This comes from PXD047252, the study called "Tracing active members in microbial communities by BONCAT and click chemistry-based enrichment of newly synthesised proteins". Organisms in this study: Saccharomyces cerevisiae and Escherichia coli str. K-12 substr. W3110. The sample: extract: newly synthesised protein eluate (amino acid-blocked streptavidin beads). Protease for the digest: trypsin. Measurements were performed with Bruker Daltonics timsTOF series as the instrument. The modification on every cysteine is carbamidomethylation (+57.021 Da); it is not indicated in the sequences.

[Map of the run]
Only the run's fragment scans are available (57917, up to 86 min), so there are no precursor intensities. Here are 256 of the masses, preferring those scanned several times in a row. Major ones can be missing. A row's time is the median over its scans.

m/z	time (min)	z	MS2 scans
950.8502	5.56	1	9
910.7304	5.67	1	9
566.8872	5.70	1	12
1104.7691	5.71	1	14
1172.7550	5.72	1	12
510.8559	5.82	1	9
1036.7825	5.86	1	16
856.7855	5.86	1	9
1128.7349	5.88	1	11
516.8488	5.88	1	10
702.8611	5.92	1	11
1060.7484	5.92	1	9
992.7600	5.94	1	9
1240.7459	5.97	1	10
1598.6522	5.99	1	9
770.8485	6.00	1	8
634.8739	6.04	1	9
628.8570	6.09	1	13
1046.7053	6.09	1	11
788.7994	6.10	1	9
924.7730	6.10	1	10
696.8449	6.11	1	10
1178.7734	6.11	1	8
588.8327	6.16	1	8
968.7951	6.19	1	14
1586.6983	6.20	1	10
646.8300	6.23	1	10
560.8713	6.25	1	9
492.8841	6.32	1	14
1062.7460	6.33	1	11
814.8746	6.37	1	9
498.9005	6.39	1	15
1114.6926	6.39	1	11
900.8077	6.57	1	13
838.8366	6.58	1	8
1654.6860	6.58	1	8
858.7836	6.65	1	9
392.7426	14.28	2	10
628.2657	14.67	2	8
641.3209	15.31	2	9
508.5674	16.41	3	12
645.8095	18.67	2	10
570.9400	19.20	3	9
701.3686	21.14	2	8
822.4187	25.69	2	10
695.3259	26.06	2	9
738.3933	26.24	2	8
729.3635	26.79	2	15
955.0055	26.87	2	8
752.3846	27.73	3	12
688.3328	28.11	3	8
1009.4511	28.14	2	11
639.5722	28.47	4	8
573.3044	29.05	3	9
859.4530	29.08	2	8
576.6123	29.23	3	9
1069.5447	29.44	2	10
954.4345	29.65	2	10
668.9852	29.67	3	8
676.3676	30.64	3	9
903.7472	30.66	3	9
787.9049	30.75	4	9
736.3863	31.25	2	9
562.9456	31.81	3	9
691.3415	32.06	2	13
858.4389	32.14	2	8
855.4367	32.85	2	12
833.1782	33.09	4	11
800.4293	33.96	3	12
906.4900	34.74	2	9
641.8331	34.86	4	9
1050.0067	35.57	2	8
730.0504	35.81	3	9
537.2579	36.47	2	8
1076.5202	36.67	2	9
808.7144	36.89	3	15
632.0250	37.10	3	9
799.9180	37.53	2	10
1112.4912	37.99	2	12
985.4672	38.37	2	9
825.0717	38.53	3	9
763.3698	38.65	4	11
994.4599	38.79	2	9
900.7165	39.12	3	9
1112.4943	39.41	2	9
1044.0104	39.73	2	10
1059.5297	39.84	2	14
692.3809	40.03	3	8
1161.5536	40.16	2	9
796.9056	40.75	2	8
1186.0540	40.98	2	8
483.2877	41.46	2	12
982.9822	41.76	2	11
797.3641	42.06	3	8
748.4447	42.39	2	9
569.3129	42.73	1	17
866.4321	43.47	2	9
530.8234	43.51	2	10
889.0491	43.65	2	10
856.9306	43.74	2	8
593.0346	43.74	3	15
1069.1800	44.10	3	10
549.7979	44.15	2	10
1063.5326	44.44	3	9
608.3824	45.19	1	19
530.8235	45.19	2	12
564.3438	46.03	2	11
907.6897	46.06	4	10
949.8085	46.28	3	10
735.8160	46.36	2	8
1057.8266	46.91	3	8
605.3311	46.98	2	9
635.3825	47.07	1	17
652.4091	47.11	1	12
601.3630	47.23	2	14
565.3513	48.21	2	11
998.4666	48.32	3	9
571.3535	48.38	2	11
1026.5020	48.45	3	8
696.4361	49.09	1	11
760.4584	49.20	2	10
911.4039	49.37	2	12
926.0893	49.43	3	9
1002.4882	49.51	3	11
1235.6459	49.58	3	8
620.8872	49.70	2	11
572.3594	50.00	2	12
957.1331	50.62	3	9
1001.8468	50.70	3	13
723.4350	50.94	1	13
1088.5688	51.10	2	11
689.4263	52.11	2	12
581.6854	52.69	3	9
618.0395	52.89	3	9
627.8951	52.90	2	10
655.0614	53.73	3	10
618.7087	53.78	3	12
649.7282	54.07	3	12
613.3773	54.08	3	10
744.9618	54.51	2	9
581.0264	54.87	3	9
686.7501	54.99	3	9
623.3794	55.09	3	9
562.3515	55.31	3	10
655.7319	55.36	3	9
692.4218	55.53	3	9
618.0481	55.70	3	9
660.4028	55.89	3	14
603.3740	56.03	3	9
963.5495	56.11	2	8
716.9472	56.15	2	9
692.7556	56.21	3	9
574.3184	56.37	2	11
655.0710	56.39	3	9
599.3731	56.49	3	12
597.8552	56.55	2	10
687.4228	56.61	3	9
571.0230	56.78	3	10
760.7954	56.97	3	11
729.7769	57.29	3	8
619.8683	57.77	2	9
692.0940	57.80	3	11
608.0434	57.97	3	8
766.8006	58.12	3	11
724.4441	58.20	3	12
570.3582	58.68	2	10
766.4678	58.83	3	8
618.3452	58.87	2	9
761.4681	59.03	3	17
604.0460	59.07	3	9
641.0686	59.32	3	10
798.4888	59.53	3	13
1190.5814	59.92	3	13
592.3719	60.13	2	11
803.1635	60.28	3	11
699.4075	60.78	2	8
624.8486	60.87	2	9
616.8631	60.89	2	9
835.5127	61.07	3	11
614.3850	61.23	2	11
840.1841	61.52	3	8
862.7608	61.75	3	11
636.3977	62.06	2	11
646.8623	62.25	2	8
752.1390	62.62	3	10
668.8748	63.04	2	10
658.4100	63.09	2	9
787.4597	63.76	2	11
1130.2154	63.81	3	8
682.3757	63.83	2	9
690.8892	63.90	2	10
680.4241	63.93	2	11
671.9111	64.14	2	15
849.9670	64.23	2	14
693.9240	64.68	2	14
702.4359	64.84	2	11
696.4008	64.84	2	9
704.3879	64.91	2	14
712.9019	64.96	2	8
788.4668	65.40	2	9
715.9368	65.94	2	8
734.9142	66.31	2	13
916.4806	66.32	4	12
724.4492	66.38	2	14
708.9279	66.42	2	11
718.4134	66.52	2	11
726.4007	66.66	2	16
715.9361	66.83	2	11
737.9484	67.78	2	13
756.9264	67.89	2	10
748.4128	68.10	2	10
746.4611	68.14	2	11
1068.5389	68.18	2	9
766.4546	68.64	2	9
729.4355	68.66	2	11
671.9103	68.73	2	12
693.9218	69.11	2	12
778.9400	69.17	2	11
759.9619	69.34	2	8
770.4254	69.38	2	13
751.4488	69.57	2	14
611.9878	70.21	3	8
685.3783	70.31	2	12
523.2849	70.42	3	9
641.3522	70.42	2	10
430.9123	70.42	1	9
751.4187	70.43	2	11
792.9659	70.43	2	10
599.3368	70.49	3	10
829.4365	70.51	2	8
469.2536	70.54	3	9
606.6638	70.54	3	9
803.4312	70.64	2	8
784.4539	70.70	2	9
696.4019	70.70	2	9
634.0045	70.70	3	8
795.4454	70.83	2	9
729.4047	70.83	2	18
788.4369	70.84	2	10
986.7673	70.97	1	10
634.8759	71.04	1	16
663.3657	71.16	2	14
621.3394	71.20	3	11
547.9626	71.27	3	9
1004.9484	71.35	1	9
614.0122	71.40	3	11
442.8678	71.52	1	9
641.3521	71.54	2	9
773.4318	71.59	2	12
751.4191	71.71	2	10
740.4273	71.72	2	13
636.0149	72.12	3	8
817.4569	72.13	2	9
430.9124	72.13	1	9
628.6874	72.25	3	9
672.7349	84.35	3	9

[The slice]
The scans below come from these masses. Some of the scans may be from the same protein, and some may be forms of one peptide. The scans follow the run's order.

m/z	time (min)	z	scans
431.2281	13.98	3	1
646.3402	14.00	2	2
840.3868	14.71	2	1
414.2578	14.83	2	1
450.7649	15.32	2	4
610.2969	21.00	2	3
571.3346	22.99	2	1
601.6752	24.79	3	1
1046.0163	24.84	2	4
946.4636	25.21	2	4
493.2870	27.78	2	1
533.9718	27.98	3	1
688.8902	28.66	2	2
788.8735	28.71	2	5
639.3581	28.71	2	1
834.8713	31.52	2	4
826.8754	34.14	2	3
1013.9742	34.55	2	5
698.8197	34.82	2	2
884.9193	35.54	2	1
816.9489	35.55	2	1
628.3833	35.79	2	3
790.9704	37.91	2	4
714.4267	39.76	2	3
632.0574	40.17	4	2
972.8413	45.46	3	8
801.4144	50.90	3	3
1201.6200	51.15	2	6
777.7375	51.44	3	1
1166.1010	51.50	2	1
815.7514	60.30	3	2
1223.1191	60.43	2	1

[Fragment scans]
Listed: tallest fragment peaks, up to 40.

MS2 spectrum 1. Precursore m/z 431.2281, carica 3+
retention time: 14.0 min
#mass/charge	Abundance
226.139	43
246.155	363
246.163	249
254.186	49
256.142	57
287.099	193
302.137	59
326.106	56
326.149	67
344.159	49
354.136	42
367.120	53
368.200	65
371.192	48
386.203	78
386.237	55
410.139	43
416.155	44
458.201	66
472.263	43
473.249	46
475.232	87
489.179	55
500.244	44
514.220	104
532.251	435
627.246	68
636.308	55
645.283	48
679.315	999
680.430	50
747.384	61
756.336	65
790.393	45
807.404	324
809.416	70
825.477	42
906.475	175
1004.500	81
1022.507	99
ID: AAKDVKFGNDAR - 99%
Protein: Chaperonin GroEL (groEL, P0A6F7)
Fragment assignments: {"246.16": "y2", "287.10": "int(GND)", "344.16": "y3-NH3", "386.20": "b4", "458.20": "y4-NH3", "475.23": "y4", "532.25": "y5", "679.32": "y6", "790.39": "y7-NH3", "807.40": "y7", "906.48": "y8"}

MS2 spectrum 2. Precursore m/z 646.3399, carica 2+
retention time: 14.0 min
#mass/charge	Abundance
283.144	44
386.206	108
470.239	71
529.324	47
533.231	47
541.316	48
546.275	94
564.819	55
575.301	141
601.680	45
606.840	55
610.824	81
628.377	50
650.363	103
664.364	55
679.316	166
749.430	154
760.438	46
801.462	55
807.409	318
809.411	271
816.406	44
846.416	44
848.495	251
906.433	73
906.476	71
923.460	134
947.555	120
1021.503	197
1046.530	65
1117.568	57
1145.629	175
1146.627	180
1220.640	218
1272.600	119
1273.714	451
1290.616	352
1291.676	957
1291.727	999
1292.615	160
Same neutral mass as scan 1, at another charge and at about the same time. Recurring here: scan 1's b4, y6, y7 and y8.
ID: AAKDVKFGNDAR - 99%
Protein: Chaperonin GroEL (groEL, P0A6F7)
Fragment assignments: {"386.21": "b4", "575.30": "y10 2+", "610.82": "y11 2+", "679.32": "y6", "760.44": "b7", "807.41": "y7", "906.48": "y8", "1021.50": "y9", "1046.53": "b10", "1117.57": "b11", "1220.64": "y11", "1291.68": "parent"}

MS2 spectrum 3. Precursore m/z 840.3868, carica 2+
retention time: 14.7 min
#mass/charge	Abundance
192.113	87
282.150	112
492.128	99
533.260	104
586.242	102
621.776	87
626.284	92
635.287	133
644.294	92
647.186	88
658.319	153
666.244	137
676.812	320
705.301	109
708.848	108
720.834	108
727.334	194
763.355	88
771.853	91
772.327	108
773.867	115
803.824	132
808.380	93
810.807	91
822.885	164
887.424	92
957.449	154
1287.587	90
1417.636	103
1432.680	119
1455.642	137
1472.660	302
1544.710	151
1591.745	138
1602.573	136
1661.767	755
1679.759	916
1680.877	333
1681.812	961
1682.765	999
ID: EVASKANDAAGDGTTTAT - 60%
Protein: Chaperonin GroEL (groEL, P0A6F7), if the peptide is right
Fragment assignments: {"282.15": "b3-H2O", "533.26": "y6-H2O", "635.29": "b14-H2O 2+", "644.29": "b14 2+", "705.30": "y8-H2O", "771.85": "b17-H2O 2+", "957.45": "b10", "1287.59": "b14", "1472.66": "b16-NH3"}

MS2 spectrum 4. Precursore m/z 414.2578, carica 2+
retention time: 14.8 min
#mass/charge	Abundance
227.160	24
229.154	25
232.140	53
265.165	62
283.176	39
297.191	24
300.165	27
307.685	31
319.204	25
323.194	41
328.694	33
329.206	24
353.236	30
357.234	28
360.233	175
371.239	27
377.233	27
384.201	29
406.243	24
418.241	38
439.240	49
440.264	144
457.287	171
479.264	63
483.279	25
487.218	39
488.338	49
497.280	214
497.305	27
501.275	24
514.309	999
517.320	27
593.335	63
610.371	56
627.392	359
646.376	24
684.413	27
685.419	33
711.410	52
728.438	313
ID: VTLGPKGR - 99%
Protein: Chaperonin GroEL (groEL, P0A6F7)
Fragment assignments: {"232.14": "y2", "283.18": "int(GPK)", "360.23": "y3", "440.26": "y4-NH3", "457.29": "y4", "497.28": "y5-NH3", "514.31": "y5", "610.37": "y6-NH3", "627.39": "y6", "711.41": "y7-NH3", "728.44": "y7"}

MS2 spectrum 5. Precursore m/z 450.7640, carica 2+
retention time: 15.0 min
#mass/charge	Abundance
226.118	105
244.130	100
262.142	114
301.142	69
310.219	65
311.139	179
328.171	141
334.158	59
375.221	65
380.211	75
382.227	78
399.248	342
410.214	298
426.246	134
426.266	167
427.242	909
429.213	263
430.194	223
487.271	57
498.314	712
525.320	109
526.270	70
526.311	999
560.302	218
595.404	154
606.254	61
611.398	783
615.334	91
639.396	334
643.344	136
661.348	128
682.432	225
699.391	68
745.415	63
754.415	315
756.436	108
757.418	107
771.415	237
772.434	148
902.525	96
ID: GRNVVLDK - 99%
Protein: Chaperonin GroEL (groEL, P0A6F7)
Fragment assignments: {"244.13": "y2-H2O", "262.14": "y2", "328.17": "b3", "375.22": "y3", "399.25": "a4", "410.21": "b4-NH3", "427.24": "b4", "498.31": "a5", "526.31": "b5", "611.40": "a6", "639.40": "b6", "754.42": "b7"}

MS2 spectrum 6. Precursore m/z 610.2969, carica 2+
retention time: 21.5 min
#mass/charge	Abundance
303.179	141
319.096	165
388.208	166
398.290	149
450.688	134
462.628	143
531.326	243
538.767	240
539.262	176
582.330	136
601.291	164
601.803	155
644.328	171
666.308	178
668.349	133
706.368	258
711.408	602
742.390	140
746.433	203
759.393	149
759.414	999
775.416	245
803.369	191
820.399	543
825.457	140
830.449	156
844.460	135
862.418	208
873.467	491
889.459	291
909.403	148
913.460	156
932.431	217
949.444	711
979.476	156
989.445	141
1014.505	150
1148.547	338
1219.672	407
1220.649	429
ID: AAGM(+15.99)NPMDLKR - 95% or AAGMNPM(+15.99)DLKR - 5%
Protein: Chaperonin GroEL (groEL, P0A6F7)
Fragment assignments, taking the likeliest candidate: {"398.29": "y3-H2O", "531.33": "y4", "539.26": "y9 2+", "601.29": "parent-H2O 2+", "742.39": "y6-NH3", "759.41": "y6", "873.47": "y7", "1148.55": "y10"}

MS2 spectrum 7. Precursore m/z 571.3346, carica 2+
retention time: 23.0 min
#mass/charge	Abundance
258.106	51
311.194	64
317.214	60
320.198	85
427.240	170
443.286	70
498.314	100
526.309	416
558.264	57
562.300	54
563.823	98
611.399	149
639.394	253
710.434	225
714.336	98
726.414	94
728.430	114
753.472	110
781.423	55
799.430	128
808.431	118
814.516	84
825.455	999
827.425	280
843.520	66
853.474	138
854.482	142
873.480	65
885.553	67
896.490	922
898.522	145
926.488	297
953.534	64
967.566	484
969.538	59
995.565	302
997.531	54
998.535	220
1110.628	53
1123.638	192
ID: RGVNVLADAVK - 99%
Protein: Chaperonin GroEL (groEL, P0A6F7)
Fragment assignments: {"258.11": "int(ADA)", "311.19": "b6-H2O 2+", "317.21": "y3", "320.20": "b6 2+", "427.24": "b4", "498.31": "a5", "526.31": "b5", "611.40": "a6", "639.39": "b6", "710.43": "b7", "808.43": "b8-NH3", "825.46": "b8", "896.49": "b9", "967.57": "y10-H2O", "995.57": "b10"}

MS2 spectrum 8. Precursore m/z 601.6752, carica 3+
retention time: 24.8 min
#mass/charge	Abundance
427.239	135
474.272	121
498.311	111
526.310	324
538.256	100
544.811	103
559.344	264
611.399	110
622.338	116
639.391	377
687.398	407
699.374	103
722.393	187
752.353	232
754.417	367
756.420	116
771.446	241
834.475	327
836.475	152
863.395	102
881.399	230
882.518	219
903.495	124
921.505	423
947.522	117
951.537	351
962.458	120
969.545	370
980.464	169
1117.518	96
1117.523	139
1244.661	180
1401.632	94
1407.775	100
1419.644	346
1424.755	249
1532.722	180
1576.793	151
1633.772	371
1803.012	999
Relative to scan 5, the neutral mass is about 902.49 Da heavier. The peaks in common include that scan's b4, b5, b6 and b7.
ID: GRNVVLDKSFGAPTITK - 99%
Protein: Chaperonin GroEL (groEL, P0A6F7)
Fragment assignments: {"427.24": "b4", "498.31": "a5", "526.31": "b5", "559.34": "y5", "611.40": "a6", "639.39": "b6", "687.40": "y7", "754.42": "b7", "834.48": "y8", "882.52": "b8", "903.50": "y9-H2O", "921.51": "y9", "951.54": "b9-H2O", "969.55": "b9", "1244.66": "b12", "1424.76": "b14-H2O", "1803.01": "parent"}
Looks chimeric with: GITINTSHVEYDTPTR, 3+, precursor 601.96. Ions: y6 752.35, y7 881.40, y8 980.46, y9 1117.52, y12 1419.64, y13 1532.72, y14 1633.77

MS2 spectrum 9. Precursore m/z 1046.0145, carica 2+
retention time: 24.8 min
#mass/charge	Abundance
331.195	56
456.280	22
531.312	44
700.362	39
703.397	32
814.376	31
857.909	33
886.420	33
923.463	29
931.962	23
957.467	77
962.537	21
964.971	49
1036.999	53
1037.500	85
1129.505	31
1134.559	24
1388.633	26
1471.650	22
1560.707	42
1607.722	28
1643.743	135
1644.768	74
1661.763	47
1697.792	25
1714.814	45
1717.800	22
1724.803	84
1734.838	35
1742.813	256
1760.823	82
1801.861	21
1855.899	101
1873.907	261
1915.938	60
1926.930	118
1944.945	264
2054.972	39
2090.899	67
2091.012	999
ID: EVASKANDAAGDGTTTATVLAQ - 99%
Protein: Chaperonin GroEL (groEL, P0A6F7)
Fragment assignments: {"331.20": "y3", "531.31": "y5", "700.36": "b7", "703.40": "y7", "886.42": "b9", "931.96": "y20 2+", "957.47": "b10", "1037.00": "parent-H2O 2+", "1037.50": "parent-NH3 2+", "1129.51": "b12", "1134.56": "y12", "1388.63": "b15", "1471.65": "b16-H2O", "1560.71": "b17", "1643.74": "b18-H2O", "1661.76": "b18", "1742.81": "b19-H2O", "1760.82": "b19", "1855.90": "b20-H2O", "1873.91": "b20", "1926.93": "b21-H2O", "1944.95": "b21", "2091.01": "parent"}

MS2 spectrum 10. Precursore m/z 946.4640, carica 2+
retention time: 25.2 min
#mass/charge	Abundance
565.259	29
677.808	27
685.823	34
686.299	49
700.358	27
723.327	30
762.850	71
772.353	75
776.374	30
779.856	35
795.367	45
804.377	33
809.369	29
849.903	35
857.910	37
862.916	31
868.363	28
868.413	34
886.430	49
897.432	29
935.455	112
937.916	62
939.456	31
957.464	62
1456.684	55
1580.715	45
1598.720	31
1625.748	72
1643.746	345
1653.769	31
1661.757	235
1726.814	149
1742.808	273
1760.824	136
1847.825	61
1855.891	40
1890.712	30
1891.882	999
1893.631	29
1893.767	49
Against scan 9, the neutral mass is about 199.10 Da lighter. The peaks in common include that scan's b7, b9, b10, b18 and b19. Shifted by that mass: scan 9's y12 to 935.46 (y10 here).
ID: EVASKANDAAGDGTTTATVL - 90%
Protein: Chaperonin GroEL (groEL, P0A6F7)
Fragment assignments: {"565.26": "b12 2+", "686.30": "b15-NH3 2+", "700.36": "b7", "772.35": "b17-NH3 2+", "868.41": "b9-H2O", "886.43": "b9", "935.46": "y10", "939.46": "b10-H2O", "957.46": "b10", "1643.75": "b18-H2O", "1661.76": "b18", "1742.81": "b19-H2O", "1760.82": "b19"}

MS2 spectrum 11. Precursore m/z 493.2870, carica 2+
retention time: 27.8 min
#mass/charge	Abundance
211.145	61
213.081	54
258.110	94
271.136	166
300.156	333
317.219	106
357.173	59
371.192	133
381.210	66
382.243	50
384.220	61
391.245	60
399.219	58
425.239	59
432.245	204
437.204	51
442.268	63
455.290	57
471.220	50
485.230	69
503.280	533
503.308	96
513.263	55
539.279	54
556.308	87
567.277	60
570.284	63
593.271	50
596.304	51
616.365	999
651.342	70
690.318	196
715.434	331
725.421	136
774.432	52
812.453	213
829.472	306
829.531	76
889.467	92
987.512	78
ID: GVNVLADAVK - 99%
Protein: Chaperonin GroEL (groEL, P0A6F7)
Fragment assignments: {"258.11": "int(ADA)", "271.14": "b3", "300.16": "int(LAD)", "317.22": "y3", "357.17": "int(ADAV)", "371.19": "int(LADA)", "432.25": "y4", "503.28": "y5", "616.37": "y6", "651.34": "b7-H2O", "715.43": "y7", "812.45": "y8-NH3", "829.47": "y8"}

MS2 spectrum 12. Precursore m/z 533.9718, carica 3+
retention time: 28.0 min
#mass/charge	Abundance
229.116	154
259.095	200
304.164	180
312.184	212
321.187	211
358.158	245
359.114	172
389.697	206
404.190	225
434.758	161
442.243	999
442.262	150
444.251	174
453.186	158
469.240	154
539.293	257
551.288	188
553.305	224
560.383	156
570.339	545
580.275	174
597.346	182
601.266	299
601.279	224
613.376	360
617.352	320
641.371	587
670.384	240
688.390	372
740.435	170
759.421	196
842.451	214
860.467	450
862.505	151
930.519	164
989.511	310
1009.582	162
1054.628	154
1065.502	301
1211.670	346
ID: RGIDKAVTAAVEELK - 99%
Protein: Chaperonin GroEL (groEL, P0A6F7)
Fragment assignments: {"229.12": "int(ID)", "312.18": "b6-H2O 2+", "321.19": "b6 2+", "358.16": "int(VEE)", "442.24": "b4", "553.31": "b5-NH3", "570.34": "b5", "597.35": "b12-H2O 2+", "613.38": "a6", "617.35": "y5", "641.37": "b6", "670.38": "y6-H2O", "688.39": "y6", "740.44": "b7", "759.42": "y7", "842.45": "y8-H2O", "860.47": "y8", "1211.67": "b12"}

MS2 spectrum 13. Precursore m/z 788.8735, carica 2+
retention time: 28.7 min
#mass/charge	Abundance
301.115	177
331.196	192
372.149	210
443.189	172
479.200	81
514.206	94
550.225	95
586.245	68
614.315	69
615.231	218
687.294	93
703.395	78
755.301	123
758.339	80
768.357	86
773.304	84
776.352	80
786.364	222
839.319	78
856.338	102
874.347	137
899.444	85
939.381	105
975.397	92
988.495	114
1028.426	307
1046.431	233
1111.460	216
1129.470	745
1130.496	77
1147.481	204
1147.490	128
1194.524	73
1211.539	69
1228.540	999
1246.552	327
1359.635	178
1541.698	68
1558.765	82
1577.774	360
Compared with scan 9, the neutral mass is about 514.28 Da lighter. Recurring here: that scan's y3 and y7. Moved by the same mass: that scan's b10 to 443.19 (b5 here), b12 to 615.23 (b7 here), b15 to 874.35 (b10 here), b17 to 1046.43 (b12 here), b18 to 1147.49 (b13 here).
ID: ANDAAGDGTTTATVLAQ - 99%
Protein: Chaperonin GroEL (groEL, P0A6F7)
Fragment assignments: {"301.12": "b3", "331.20": "y3", "372.15": "b4", "443.19": "b5", "615.23": "b7", "703.40": "y7", "755.30": "b9-H2O", "773.30": "b9", "856.34": "b10-H2O", "874.35": "b10", "975.40": "b11", "1028.43": "b12-H2O", "1046.43": "b12", "1129.47": "b13-H2O", "1147.49": "b13", "1228.54": "b14-H2O", "1246.55": "b14", "1359.64": "b15"}

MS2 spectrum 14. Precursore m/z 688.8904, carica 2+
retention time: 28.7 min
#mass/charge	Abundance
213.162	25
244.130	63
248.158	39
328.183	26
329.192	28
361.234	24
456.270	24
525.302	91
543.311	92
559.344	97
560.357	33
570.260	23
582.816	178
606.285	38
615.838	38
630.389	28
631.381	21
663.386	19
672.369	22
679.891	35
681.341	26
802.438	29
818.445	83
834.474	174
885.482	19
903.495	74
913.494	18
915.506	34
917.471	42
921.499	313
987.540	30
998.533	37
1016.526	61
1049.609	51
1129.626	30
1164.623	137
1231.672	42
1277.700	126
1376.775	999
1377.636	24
Relative to scan 8, this peptide measures about 426.24 Da lighter. Shared peaks include scan 8's y5, y8 and y9. Shifted by that mass: that scan's b7 to 328.18 (b3 here), b9 to 543.31 (b5 here).
ID: VLDKSFGAPTITK - 99%
Protein: Chaperonin GroEL (groEL, P0A6F7)
Fragment assignments: {"213.16": "b2", "244.13": "int(DK)", "248.16": "y2", "328.18": "b3", "525.30": "y10 2+", "543.31": "b5", "559.34": "y5", "582.82": "y11 2+", "615.84": "b12 2+", "630.39": "y6", "672.37": "b6-H2O", "679.89": "parent-H2O 2+", "818.45": "b8", "834.47": "y8", "903.50": "y9-H2O", "915.51": "b9", "921.50": "y9", "998.53": "b10-H2O", "1016.53": "b10", "1049.61": "y10", "1129.63": "b11", "1164.62": "y11", "1277.70": "y12", "1376.78": "parent"}

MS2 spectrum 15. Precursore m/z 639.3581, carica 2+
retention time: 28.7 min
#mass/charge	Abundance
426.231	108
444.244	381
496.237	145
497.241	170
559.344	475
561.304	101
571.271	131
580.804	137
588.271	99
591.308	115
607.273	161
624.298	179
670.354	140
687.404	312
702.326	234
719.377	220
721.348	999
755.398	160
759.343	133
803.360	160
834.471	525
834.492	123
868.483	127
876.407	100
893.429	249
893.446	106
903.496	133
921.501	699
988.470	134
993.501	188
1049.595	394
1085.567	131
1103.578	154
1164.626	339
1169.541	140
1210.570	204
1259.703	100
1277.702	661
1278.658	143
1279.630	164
Relative to scan 14, this peptide measures about 99.06 Da lighter. The peaks in common include scan 14's y5, y8, y9, y10 and y11. Shifted by that mass: scan 14's b5 to 444.24 (b4 here), b8 to 719.38 (b7 here).
ID: LDKSFGAPTITK - 99%
Protein: Chaperonin GroEL (groEL, P0A6F7)
Fragment assignments: {"426.23": "b4-H2O", "444.24": "b4", "559.34": "y5", "591.31": "b5", "687.40": "y7", "719.38": "b7", "834.47": "y8", "903.50": "y9-H2O", "921.50": "y9", "1049.60": "y10", "1164.63": "y11", "1277.70": "parent"}

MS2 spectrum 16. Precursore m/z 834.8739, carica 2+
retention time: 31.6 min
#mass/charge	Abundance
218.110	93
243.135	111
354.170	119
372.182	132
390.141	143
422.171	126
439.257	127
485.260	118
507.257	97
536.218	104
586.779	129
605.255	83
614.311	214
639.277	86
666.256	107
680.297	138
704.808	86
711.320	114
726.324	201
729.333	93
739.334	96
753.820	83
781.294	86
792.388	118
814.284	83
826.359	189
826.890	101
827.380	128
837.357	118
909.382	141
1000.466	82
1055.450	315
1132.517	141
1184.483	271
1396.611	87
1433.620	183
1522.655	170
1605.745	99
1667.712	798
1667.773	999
ID: EIELEDKFENM(+15.99)GAQ - 99%
Protein: Chaperonin GroEL (groEL, P0A6F7)
Fragment assignments: {"218.11": "y2", "243.14": "b2", "354.17": "b3-H2O", "372.18": "b3", "422.17": "y4", "485.26": "b4", "536.22": "y5", "614.31": "b5", "704.81": "y12-H2O 2+", "711.32": "b6-H2O", "726.32": "b12 2+", "729.33": "b6", "826.36": "parent-NH3 2+", "1055.45": "y9", "1184.48": "y10", "1433.62": "b12-H2O", "1522.66": "b13"}

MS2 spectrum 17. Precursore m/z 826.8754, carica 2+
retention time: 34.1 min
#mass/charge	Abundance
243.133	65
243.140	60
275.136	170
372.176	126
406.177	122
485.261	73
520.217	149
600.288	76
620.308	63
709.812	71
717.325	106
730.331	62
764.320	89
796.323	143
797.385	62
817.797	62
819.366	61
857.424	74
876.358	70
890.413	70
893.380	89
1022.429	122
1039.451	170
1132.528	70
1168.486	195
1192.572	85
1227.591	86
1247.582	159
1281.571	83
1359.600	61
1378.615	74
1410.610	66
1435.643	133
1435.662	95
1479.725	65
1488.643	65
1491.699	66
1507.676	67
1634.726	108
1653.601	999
Against scan 16, the neutral mass is about 16.00 Da lighter. Recurring here: that scan's b2, b3 and b4. Shifted by that mass: scan 16's y4 to 406.18, y5 to 520.22, y9 to 1039.45, y10 to 1168.49.
ID: EIELEDKFENMGAQ - 99%
Protein: Chaperonin GroEL (groEL, P0A6F7)
Fragment assignments: {"243.13": "b2", "275.14": "y3", "372.18": "b3", "406.18": "y4", "485.26": "b4", "520.22": "y5", "709.81": "b12-NH3 2+", "796.32": "y7", "857.42": "b7", "1022.43": "y9-NH3", "1039.45": "y9", "1168.49": "y10", "1247.58": "b10", "1281.57": "y11", "1378.62": "b11", "1410.61": "y12", "1435.64": "b12", "1488.64": "b13-H2O"}

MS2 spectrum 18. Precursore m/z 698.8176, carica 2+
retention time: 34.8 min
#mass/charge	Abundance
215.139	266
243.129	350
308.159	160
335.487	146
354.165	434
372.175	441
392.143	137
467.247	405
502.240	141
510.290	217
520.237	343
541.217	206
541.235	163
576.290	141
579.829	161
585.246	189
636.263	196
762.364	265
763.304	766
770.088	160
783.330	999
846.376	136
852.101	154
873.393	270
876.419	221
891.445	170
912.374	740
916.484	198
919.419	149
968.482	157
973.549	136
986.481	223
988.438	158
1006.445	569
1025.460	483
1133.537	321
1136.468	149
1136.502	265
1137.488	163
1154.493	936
Relative to scan 17, the neutral mass is about 256.12 Da lighter. Shared peaks include that scan's b3. Moved by the same mass: scan 17's y9 to 783.33 (y6 here), y10 to 912.37 (y7 here), y11 to 1025.46 (y8 here), y12 to 1154.49 (y9 here).
ID: EIELEDKFENM - 99%
Protein: Chaperonin GroEL (groEL, P0A6F7)
Fragment assignments: {"215.14": "a2", "354.17": "b3-H2O", "372.18": "b3", "467.25": "b4-H2O", "520.24": "int(EDKF)", "783.33": "y6", "912.37": "y7", "986.48": "b8-H2O", "1025.46": "y8", "1133.54": "b9", "1136.50": "y9-H2O", "1137.49": "y9-NH3", "1154.49": "y9"}

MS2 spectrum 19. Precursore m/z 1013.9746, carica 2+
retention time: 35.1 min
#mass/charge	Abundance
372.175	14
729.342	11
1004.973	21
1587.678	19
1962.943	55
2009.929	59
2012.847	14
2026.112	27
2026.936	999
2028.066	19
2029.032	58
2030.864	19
ID: EIELEDKFENM(+15.99)GAQMVK - 30% or EIELEDKFENMGAQM(+15.99)VK - 25%
Protein: Chaperonin GroEL (groEL, P0A6F7), if the peptide is right
Fragment assignments, taking the likeliest candidate: {"372.18": "b3", "729.34": "b6", "1004.97": "parent-H2O 2+", "2026.94": "parent"}

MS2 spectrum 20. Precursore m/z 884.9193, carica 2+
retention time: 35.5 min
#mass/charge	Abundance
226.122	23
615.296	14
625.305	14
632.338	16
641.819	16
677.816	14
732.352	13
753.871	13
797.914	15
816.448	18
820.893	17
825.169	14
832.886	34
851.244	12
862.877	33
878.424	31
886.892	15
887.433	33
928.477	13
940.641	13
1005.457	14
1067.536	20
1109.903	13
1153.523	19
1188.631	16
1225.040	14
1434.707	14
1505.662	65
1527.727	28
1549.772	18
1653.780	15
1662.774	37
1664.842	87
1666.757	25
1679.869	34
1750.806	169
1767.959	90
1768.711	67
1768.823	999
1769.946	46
ID: ELEDKFENMGAQMVK - 65%
Protein: Chaperonin GroEL (groEL, P0A6F7), if the peptide is right
Fragment assignments: {"615.30": "b5", "641.82": "y11 2+", "878.42": "y8", "1005.46": "b8", "1505.66": "b13-H2O", "1768.82": "parent"}

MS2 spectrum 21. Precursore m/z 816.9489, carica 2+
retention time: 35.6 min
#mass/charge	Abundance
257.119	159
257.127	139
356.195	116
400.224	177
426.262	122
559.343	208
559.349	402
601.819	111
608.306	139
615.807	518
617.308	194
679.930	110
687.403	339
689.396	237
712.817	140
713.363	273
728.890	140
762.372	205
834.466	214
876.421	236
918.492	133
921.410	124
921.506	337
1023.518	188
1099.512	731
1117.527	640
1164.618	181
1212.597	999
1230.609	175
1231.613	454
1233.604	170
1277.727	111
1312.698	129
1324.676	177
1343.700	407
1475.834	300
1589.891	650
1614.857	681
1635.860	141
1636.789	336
Compared with scan 8, the neutral mass is about 170.12 Da lighter. The peaks in common include scan 8's y5, y7, y8 and y9. Shifted by that mass: that scan's b4 to 257.13 (b2 here), b5 to 356.20 (b3 here).
ID: (+43.01)-NVVLDKSFGAPTITK - 65%
Protein: Chaperonin GroEL (groEL, P0A6F7), if the peptide is right
Fragment assignments: {"257.13": "b2", "356.20": "b3", "400.22": "b7 2+", "559.34": "y5", "687.40": "y7", "834.47": "y8", "921.51": "y9", "1164.62": "y11", "1277.73": "y12", "1475.83": "y14"}

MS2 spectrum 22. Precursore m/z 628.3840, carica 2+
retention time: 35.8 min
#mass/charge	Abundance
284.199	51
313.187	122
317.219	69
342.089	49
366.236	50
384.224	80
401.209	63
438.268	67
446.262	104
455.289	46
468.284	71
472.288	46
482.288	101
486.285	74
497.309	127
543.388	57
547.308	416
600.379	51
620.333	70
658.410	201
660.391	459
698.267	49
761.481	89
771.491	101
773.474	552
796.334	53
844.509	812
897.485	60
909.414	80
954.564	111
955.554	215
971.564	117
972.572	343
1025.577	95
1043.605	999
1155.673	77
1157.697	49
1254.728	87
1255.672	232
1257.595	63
ID: VLAQAIITEGLK - 99%
Protein: Chaperonin GroEL (groEL, P0A6F7)
Fragment assignments: {"284.20": "b3", "313.19": "int(LAQ)", "317.22": "y3", "384.22": "int(LAQA)", "446.26": "y4", "547.31": "y5", "660.39": "y6", "773.47": "y7", "844.51": "y8", "954.56": "y9-H2O", "955.55": "y9-NH3", "972.57": "y9", "1043.61": "y10"}

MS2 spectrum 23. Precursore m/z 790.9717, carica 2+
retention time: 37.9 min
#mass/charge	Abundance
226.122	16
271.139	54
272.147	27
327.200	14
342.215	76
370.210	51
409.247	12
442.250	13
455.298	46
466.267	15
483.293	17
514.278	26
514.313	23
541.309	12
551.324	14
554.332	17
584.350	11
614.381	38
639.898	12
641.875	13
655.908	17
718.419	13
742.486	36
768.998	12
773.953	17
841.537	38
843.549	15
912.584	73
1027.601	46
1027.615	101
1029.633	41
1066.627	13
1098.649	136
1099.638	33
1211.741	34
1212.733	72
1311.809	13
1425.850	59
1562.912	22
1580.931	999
Relative to scan 11, the neutral mass is about 595.37 Da heavier. Shared peaks include scan 11's b3. Shifted by that mass: that scan's y3 to 912.58 (y9 here), y4 to 1027.62 (y10 here), y5 to 1098.65 (y11 here), y6 to 1211.74 (y12 here).
ID: GVNVLADAVKVTLGPK - 99%
Protein: Chaperonin GroEL (groEL, P0A6F7)
Fragment assignments: {"271.14": "b3", "342.22": "a4", "370.21": "b4", "455.30": "a5", "466.27": "b5-NH3", "483.29": "b5", "514.31": "y10 2+", "541.31": "y11-NH3 2+", "554.33": "b6", "584.35": "b12 2+", "614.38": "y6", "655.91": "y13 2+", "742.49": "y7", "841.54": "y8", "912.58": "y9", "1027.62": "y10", "1066.63": "b11", "1098.65": "y11", "1211.74": "y12", "1580.93": "parent"}

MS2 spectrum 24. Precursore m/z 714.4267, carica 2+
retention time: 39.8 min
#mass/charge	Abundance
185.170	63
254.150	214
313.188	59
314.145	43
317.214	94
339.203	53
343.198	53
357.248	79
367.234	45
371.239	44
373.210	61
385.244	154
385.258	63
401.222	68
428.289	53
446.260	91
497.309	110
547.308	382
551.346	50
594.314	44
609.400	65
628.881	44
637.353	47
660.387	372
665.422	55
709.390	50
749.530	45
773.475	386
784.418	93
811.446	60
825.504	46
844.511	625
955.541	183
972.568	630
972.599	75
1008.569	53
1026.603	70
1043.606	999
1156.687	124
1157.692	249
Relative to scan 22, the neutral mass is about 172.09 Da heavier. The peaks in common include scan 22's y3, y4, y5, y6, y7, y8, y9 and y10.
ID: ATVLAQAIITEGLK - 99%
Protein: Chaperonin GroEL (groEL, P0A6F7)
Fragment assignments: {"254.15": "b3-H2O", "313.19": "int(LAQ)", "317.21": "y3", "357.25": "a4", "367.23": "b4-H2O", "385.24": "b4", "446.26": "y4", "547.31": "y5", "660.39": "y6", "773.48": "y7", "844.51": "y8", "955.54": "y9-NH3", "972.57": "y9", "1043.61": "y10", "1156.69": "y11"}

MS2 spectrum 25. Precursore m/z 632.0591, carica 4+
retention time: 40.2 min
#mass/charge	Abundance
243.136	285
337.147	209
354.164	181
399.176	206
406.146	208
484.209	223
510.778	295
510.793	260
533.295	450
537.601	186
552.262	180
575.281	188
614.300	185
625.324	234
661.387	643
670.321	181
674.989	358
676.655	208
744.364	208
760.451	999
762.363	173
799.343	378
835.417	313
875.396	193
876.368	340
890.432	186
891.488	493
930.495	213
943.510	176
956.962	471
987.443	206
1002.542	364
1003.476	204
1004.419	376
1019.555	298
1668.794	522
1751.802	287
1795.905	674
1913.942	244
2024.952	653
ID: EIELEDKFENMGAQMVKEVASK - 90%
Protein: Chaperonin GroEL (groEL, P0A6F7)
Fragment assignments: {"243.14": "b2", "354.16": "b3-H2O", "533.30": "y5", "614.30": "b5", "661.39": "y6", "760.45": "y7", "890.43": "y16-NH3 2+", "891.49": "y8", "1002.54": "y9-NH3", "1019.56": "y9", "1668.79": "y15"}

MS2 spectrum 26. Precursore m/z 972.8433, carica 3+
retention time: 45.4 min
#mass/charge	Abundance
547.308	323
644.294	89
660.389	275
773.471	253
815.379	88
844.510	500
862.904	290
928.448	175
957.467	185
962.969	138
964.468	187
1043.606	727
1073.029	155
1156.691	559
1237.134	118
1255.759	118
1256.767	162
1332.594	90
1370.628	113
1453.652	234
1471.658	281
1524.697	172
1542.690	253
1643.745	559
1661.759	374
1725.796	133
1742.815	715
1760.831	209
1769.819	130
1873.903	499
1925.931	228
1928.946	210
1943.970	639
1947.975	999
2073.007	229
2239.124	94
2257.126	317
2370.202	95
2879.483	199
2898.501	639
Compared with scan 9, the neutral mass is about 825.49 Da heavier. Recurring here: scan 9's b10, b18, b19 and b20. Shifted by that mass: that scan's y3 to 1156.69 (y11 here).
ID: EVASKANDAAGDGTTTATVLAQAIITEGLK - 90%
Protein: Chaperonin GroEL (groEL, P0A6F7)
Fragment assignments: {"547.31": "y5", "644.29": "b14 2+", "660.39": "y6", "773.47": "y7", "815.38": "b8", "844.51": "y8", "928.45": "b20-H2O 2+", "957.47": "b10", "964.47": "b21-NH3 2+", "1043.61": "y10", "1156.69": "y11", "1255.76": "y12", "1256.77": "y12 13C", "1370.63": "b15-H2O", "1471.66": "b16-H2O", "1542.69": "b17-H2O", "1643.75": "b18-H2O", "1661.76": "b18", "1742.82": "b19-H2O", "1760.83": "b19", "1873.90": "b20", "2073.01": "b22", "2239.12": "b24-H2O", "2257.13": "b24", "2370.20": "b25"}

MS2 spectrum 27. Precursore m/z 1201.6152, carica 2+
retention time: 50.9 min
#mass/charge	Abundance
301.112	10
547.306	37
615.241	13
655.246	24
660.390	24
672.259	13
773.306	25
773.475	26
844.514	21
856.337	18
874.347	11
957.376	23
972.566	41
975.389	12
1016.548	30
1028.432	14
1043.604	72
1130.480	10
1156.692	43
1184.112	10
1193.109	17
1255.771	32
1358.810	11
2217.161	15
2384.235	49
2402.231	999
Relative to scan 26, the neutral mass is about 514.29 Da lighter. Shared peaks include scan 26's y5, y6, y7, y8, y10, y11 and y12.
ID: ANDAAGDGTTTATVLAQAIITEGLK - 99%
Protein: Chaperonin GroEL (groEL, P0A6F7)
Fragment assignments: {"301.11": "b3", "547.31": "y5", "615.24": "b7", "660.39": "y6", "672.26": "b8", "773.31": "b9", "773.48": "y7", "844.51": "y8", "856.34": "b10-H2O", "874.35": "b10", "957.38": "b11-H2O", "972.57": "y9", "975.39": "b11", "1028.43": "b12-H2O", "1043.60": "y10", "1156.69": "y11", "1193.11": "parent-NH3 2+", "1255.77": "y12", "2217.16": "y23", "2402.23": "parent"}

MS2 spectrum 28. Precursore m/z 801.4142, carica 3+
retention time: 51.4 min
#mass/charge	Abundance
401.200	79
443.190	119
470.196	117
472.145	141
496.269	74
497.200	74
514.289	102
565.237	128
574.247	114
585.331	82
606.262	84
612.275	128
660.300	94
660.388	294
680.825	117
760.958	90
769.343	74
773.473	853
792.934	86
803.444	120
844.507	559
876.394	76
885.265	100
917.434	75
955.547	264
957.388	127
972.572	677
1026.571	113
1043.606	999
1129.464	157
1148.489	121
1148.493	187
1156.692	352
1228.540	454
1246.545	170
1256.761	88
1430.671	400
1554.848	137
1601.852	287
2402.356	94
Same neutral mass as scan 27, in a different charge state. Recurring here: scan 27's y6, y7, y8, y9, y10 and y11.
ID: ANDAAGDGTTTATVLAQAIITEGLK - 90%
Protein: Chaperonin GroEL (groEL, P0A6F7)
Fragment assignments: {"401.20": "int(ITEG)", "443.19": "b5", "660.39": "y6", "773.47": "y7", "844.51": "y8", "955.55": "y9-NH3", "957.39": "b11-H2O", "972.57": "y9", "1026.57": "y10-NH3", "1043.61": "y10", "1129.46": "b13-H2O", "1156.69": "y11", "1228.54": "b14-H2O", "1246.55": "b14", "1430.67": "b16"}

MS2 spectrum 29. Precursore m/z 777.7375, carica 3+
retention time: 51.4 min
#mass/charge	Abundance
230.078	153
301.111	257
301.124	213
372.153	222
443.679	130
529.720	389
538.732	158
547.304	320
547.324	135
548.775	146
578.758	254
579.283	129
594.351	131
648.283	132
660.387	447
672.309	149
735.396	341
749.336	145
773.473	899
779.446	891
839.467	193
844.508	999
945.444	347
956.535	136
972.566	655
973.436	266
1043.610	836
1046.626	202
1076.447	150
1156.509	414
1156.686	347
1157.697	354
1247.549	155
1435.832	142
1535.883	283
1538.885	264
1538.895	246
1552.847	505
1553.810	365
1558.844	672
Compared with scan 27, this peptide measures about 71.03 Da lighter. Recurring here: scan 27's y5, y6, y7, y8, y9, y10 and y11.
ID: NDAAGDGTTTATVLAQAIITEGLK - 90%
Protein: Chaperonin GroEL (groEL, P0A6F7)
Fragment assignments: {"230.08": "b2", "301.11": "b3", "372.15": "b4", "547.30": "y5", "660.39": "y6", "773.47": "y7", "844.51": "y8", "972.57": "y9", "1043.61": "y10", "1076.45": "b12", "1156.69": "y11", "1157.70": "y11 13C"}

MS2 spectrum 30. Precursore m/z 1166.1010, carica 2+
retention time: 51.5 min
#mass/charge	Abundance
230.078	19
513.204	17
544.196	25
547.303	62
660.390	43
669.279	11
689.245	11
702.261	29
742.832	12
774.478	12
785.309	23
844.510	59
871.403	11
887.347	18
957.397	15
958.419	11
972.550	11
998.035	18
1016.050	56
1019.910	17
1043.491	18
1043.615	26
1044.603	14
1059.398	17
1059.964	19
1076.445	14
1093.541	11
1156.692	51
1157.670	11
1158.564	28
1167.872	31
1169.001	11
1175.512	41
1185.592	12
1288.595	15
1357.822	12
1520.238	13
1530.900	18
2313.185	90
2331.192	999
Same neutral mass as scan 29, at another charge and at about the same time. Recurring here: scan 29's b2, b12, y5, y6, y8, y10 and y11.
ID: NDAAGDGTTTATVLAQAIITEGLK - 90%
Protein: Chaperonin GroEL (groEL, P0A6F7)
Fragment assignments: {"230.08": "b2", "544.20": "b6", "547.30": "y5", "660.39": "y6", "702.26": "b8", "785.31": "b9-H2O", "844.51": "y8", "887.35": "b10-NH3", "957.40": "b11-H2O", "1016.05": "y21 2+", "1043.62": "y10", "1076.45": "b12", "1156.69": "y11", "1175.51": "b13", "1288.60": "b14", "2331.19": "parent"}

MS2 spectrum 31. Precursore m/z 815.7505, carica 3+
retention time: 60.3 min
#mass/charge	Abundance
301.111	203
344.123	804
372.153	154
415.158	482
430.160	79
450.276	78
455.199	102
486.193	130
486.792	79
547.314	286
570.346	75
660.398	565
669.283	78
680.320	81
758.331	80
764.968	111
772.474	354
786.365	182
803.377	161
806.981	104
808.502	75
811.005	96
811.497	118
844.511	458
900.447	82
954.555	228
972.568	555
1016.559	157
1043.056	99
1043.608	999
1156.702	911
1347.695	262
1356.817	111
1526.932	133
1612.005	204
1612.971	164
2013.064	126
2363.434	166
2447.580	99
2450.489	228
ID: (+43.01)-ANDAAGDGTTTATVLAQAIITEGLK - 40%
Protein: Chaperonin GroEL (groEL, P0A6F7), if the peptide is right
Fragment assignments: {"344.12": "b3", "372.15": "int(NDAA)", "415.16": "b4", "486.19": "b5", "486.79": "y9 2+", "547.31": "y5", "570.35": "y11-NH3 2+", "660.40": "y6", "844.51": "y8", "954.56": "y9-H2O", "972.57": "y9", "1043.06": "y22-NH3 2+", "1043.61": "y10", "1156.70": "y11", "1356.82": "y13", "2013.06": "y21-H2O"}

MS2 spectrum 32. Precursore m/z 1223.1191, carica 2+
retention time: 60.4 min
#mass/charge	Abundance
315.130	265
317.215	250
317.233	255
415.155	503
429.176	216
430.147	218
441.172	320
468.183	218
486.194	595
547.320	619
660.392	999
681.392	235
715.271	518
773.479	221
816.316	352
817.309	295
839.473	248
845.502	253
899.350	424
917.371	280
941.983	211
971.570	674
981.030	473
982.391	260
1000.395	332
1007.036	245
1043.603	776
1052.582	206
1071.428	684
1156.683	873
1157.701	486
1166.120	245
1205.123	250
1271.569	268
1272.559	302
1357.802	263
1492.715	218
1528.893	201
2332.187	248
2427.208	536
ID: (+43.01)-ANDAAGDGTTTATVLAQAIITEGLK - 40%
Protein: Chaperonin GroEL (groEL, P0A6F7), if the peptide is right
Fragment assignments: {"315.13": "int(DAAG)", "317.22": "y3", "415.16": "b4", "468.18": "b5-H2O", "486.19": "b5", "660.39": "y6", "715.27": "b8", "773.48": "y7", "816.32": "b9", "899.35": "b10-H2O", "917.37": "b10", "1000.40": "b11-H2O", "1007.04": "y21-H2O 2+", "1043.60": "y10", "1071.43": "b12-H2O", "1156.68": "y11", "1166.12": "y24 2+", "1271.57": "b14-H2O", "1272.56": "b14-NH3", "1528.89": "y15"}

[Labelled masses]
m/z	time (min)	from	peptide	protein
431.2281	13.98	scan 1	AAKDVKFGNDAR	groEL
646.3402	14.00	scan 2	AAKDVKFGNDAR	groEL
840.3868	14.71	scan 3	EVASKANDAAGDGTTTAT (uncertain)	groEL, if the peptide is right
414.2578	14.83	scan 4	VTLGPKGR	groEL
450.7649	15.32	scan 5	GRNVVLDK	groEL
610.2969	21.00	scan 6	AAGM(+15.99)NPMDLKR (site uncertain)	groEL
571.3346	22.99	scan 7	RGVNVLADAVK	groEL
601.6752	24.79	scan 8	GRNVVLDKSFGAPTITK	groEL
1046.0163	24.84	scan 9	EVASKANDAAGDGTTTATVLAQ	groEL
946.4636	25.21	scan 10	EVASKANDAAGDGTTTATVL	groEL
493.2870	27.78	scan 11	GVNVLADAVK	groEL
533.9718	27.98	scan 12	RGIDKAVTAAVEELK	groEL
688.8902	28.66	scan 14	VLDKSFGAPTITK	groEL
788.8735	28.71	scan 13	ANDAAGDGTTTATVLAQ	groEL
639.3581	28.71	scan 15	LDKSFGAPTITK	groEL
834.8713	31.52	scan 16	EIELEDKFENM(+15.99)GAQ	groEL
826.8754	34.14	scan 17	EIELEDKFENMGAQ	groEL
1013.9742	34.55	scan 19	EIELEDKFENM(+15.99)GAQMVK (only a guess)	groEL, if the peptide is right
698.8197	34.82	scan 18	EIELEDKFENM	groEL
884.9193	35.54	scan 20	ELEDKFENMGAQMVK (uncertain)	groEL, if the peptide is right
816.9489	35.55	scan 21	(+43.01)-NVVLDKSFGAPTITK (uncertain)	groEL, if the peptide is right
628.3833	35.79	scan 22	VLAQAIITEGLK	groEL
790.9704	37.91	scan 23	GVNVLADAVKVTLGPK	groEL
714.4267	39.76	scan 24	ATVLAQAIITEGLK	groEL
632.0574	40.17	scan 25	EIELEDKFENMGAQMVKEVASK	groEL
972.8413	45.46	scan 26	EVASKANDAAGDGTTTATVLAQAIITEGLK	groEL
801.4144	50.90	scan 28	ANDAAGDGTTTATVLAQAIITEGLK	groEL
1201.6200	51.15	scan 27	ANDAAGDGTTTATVLAQAIITEGLK	groEL
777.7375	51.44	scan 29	NDAAGDGTTTATVLAQAIITEGLK	groEL
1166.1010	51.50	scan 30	NDAAGDGTTTATVLAQAIITEGLK	groEL
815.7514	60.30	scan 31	(+43.01)-ANDAAGDGTTTATVLAQAIITEGLK (only a guess)	groEL, if the peptide is right
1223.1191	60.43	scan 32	(+43.01)-ANDAAGDGTTTATVLAQAIITEGLK (only a guess)	groEL, if the peptide is right

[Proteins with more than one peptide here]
- Scans 1, 2, 4, 5, 6, 7, 8, 9, 10, 11, 12, 13, 14, 15, 16, 17, 18, 22, 23, 24, 25, 26, 27, 28, 29 and 30: 22 peptides of Chaperonin GroEL (groEL, P0A6F7). These scans cover residues 2-13, 18-51, 59-105 and 108-132 of its 548 residues. Scans 3, 19, 20, 21, 31 and 32 may belong here too.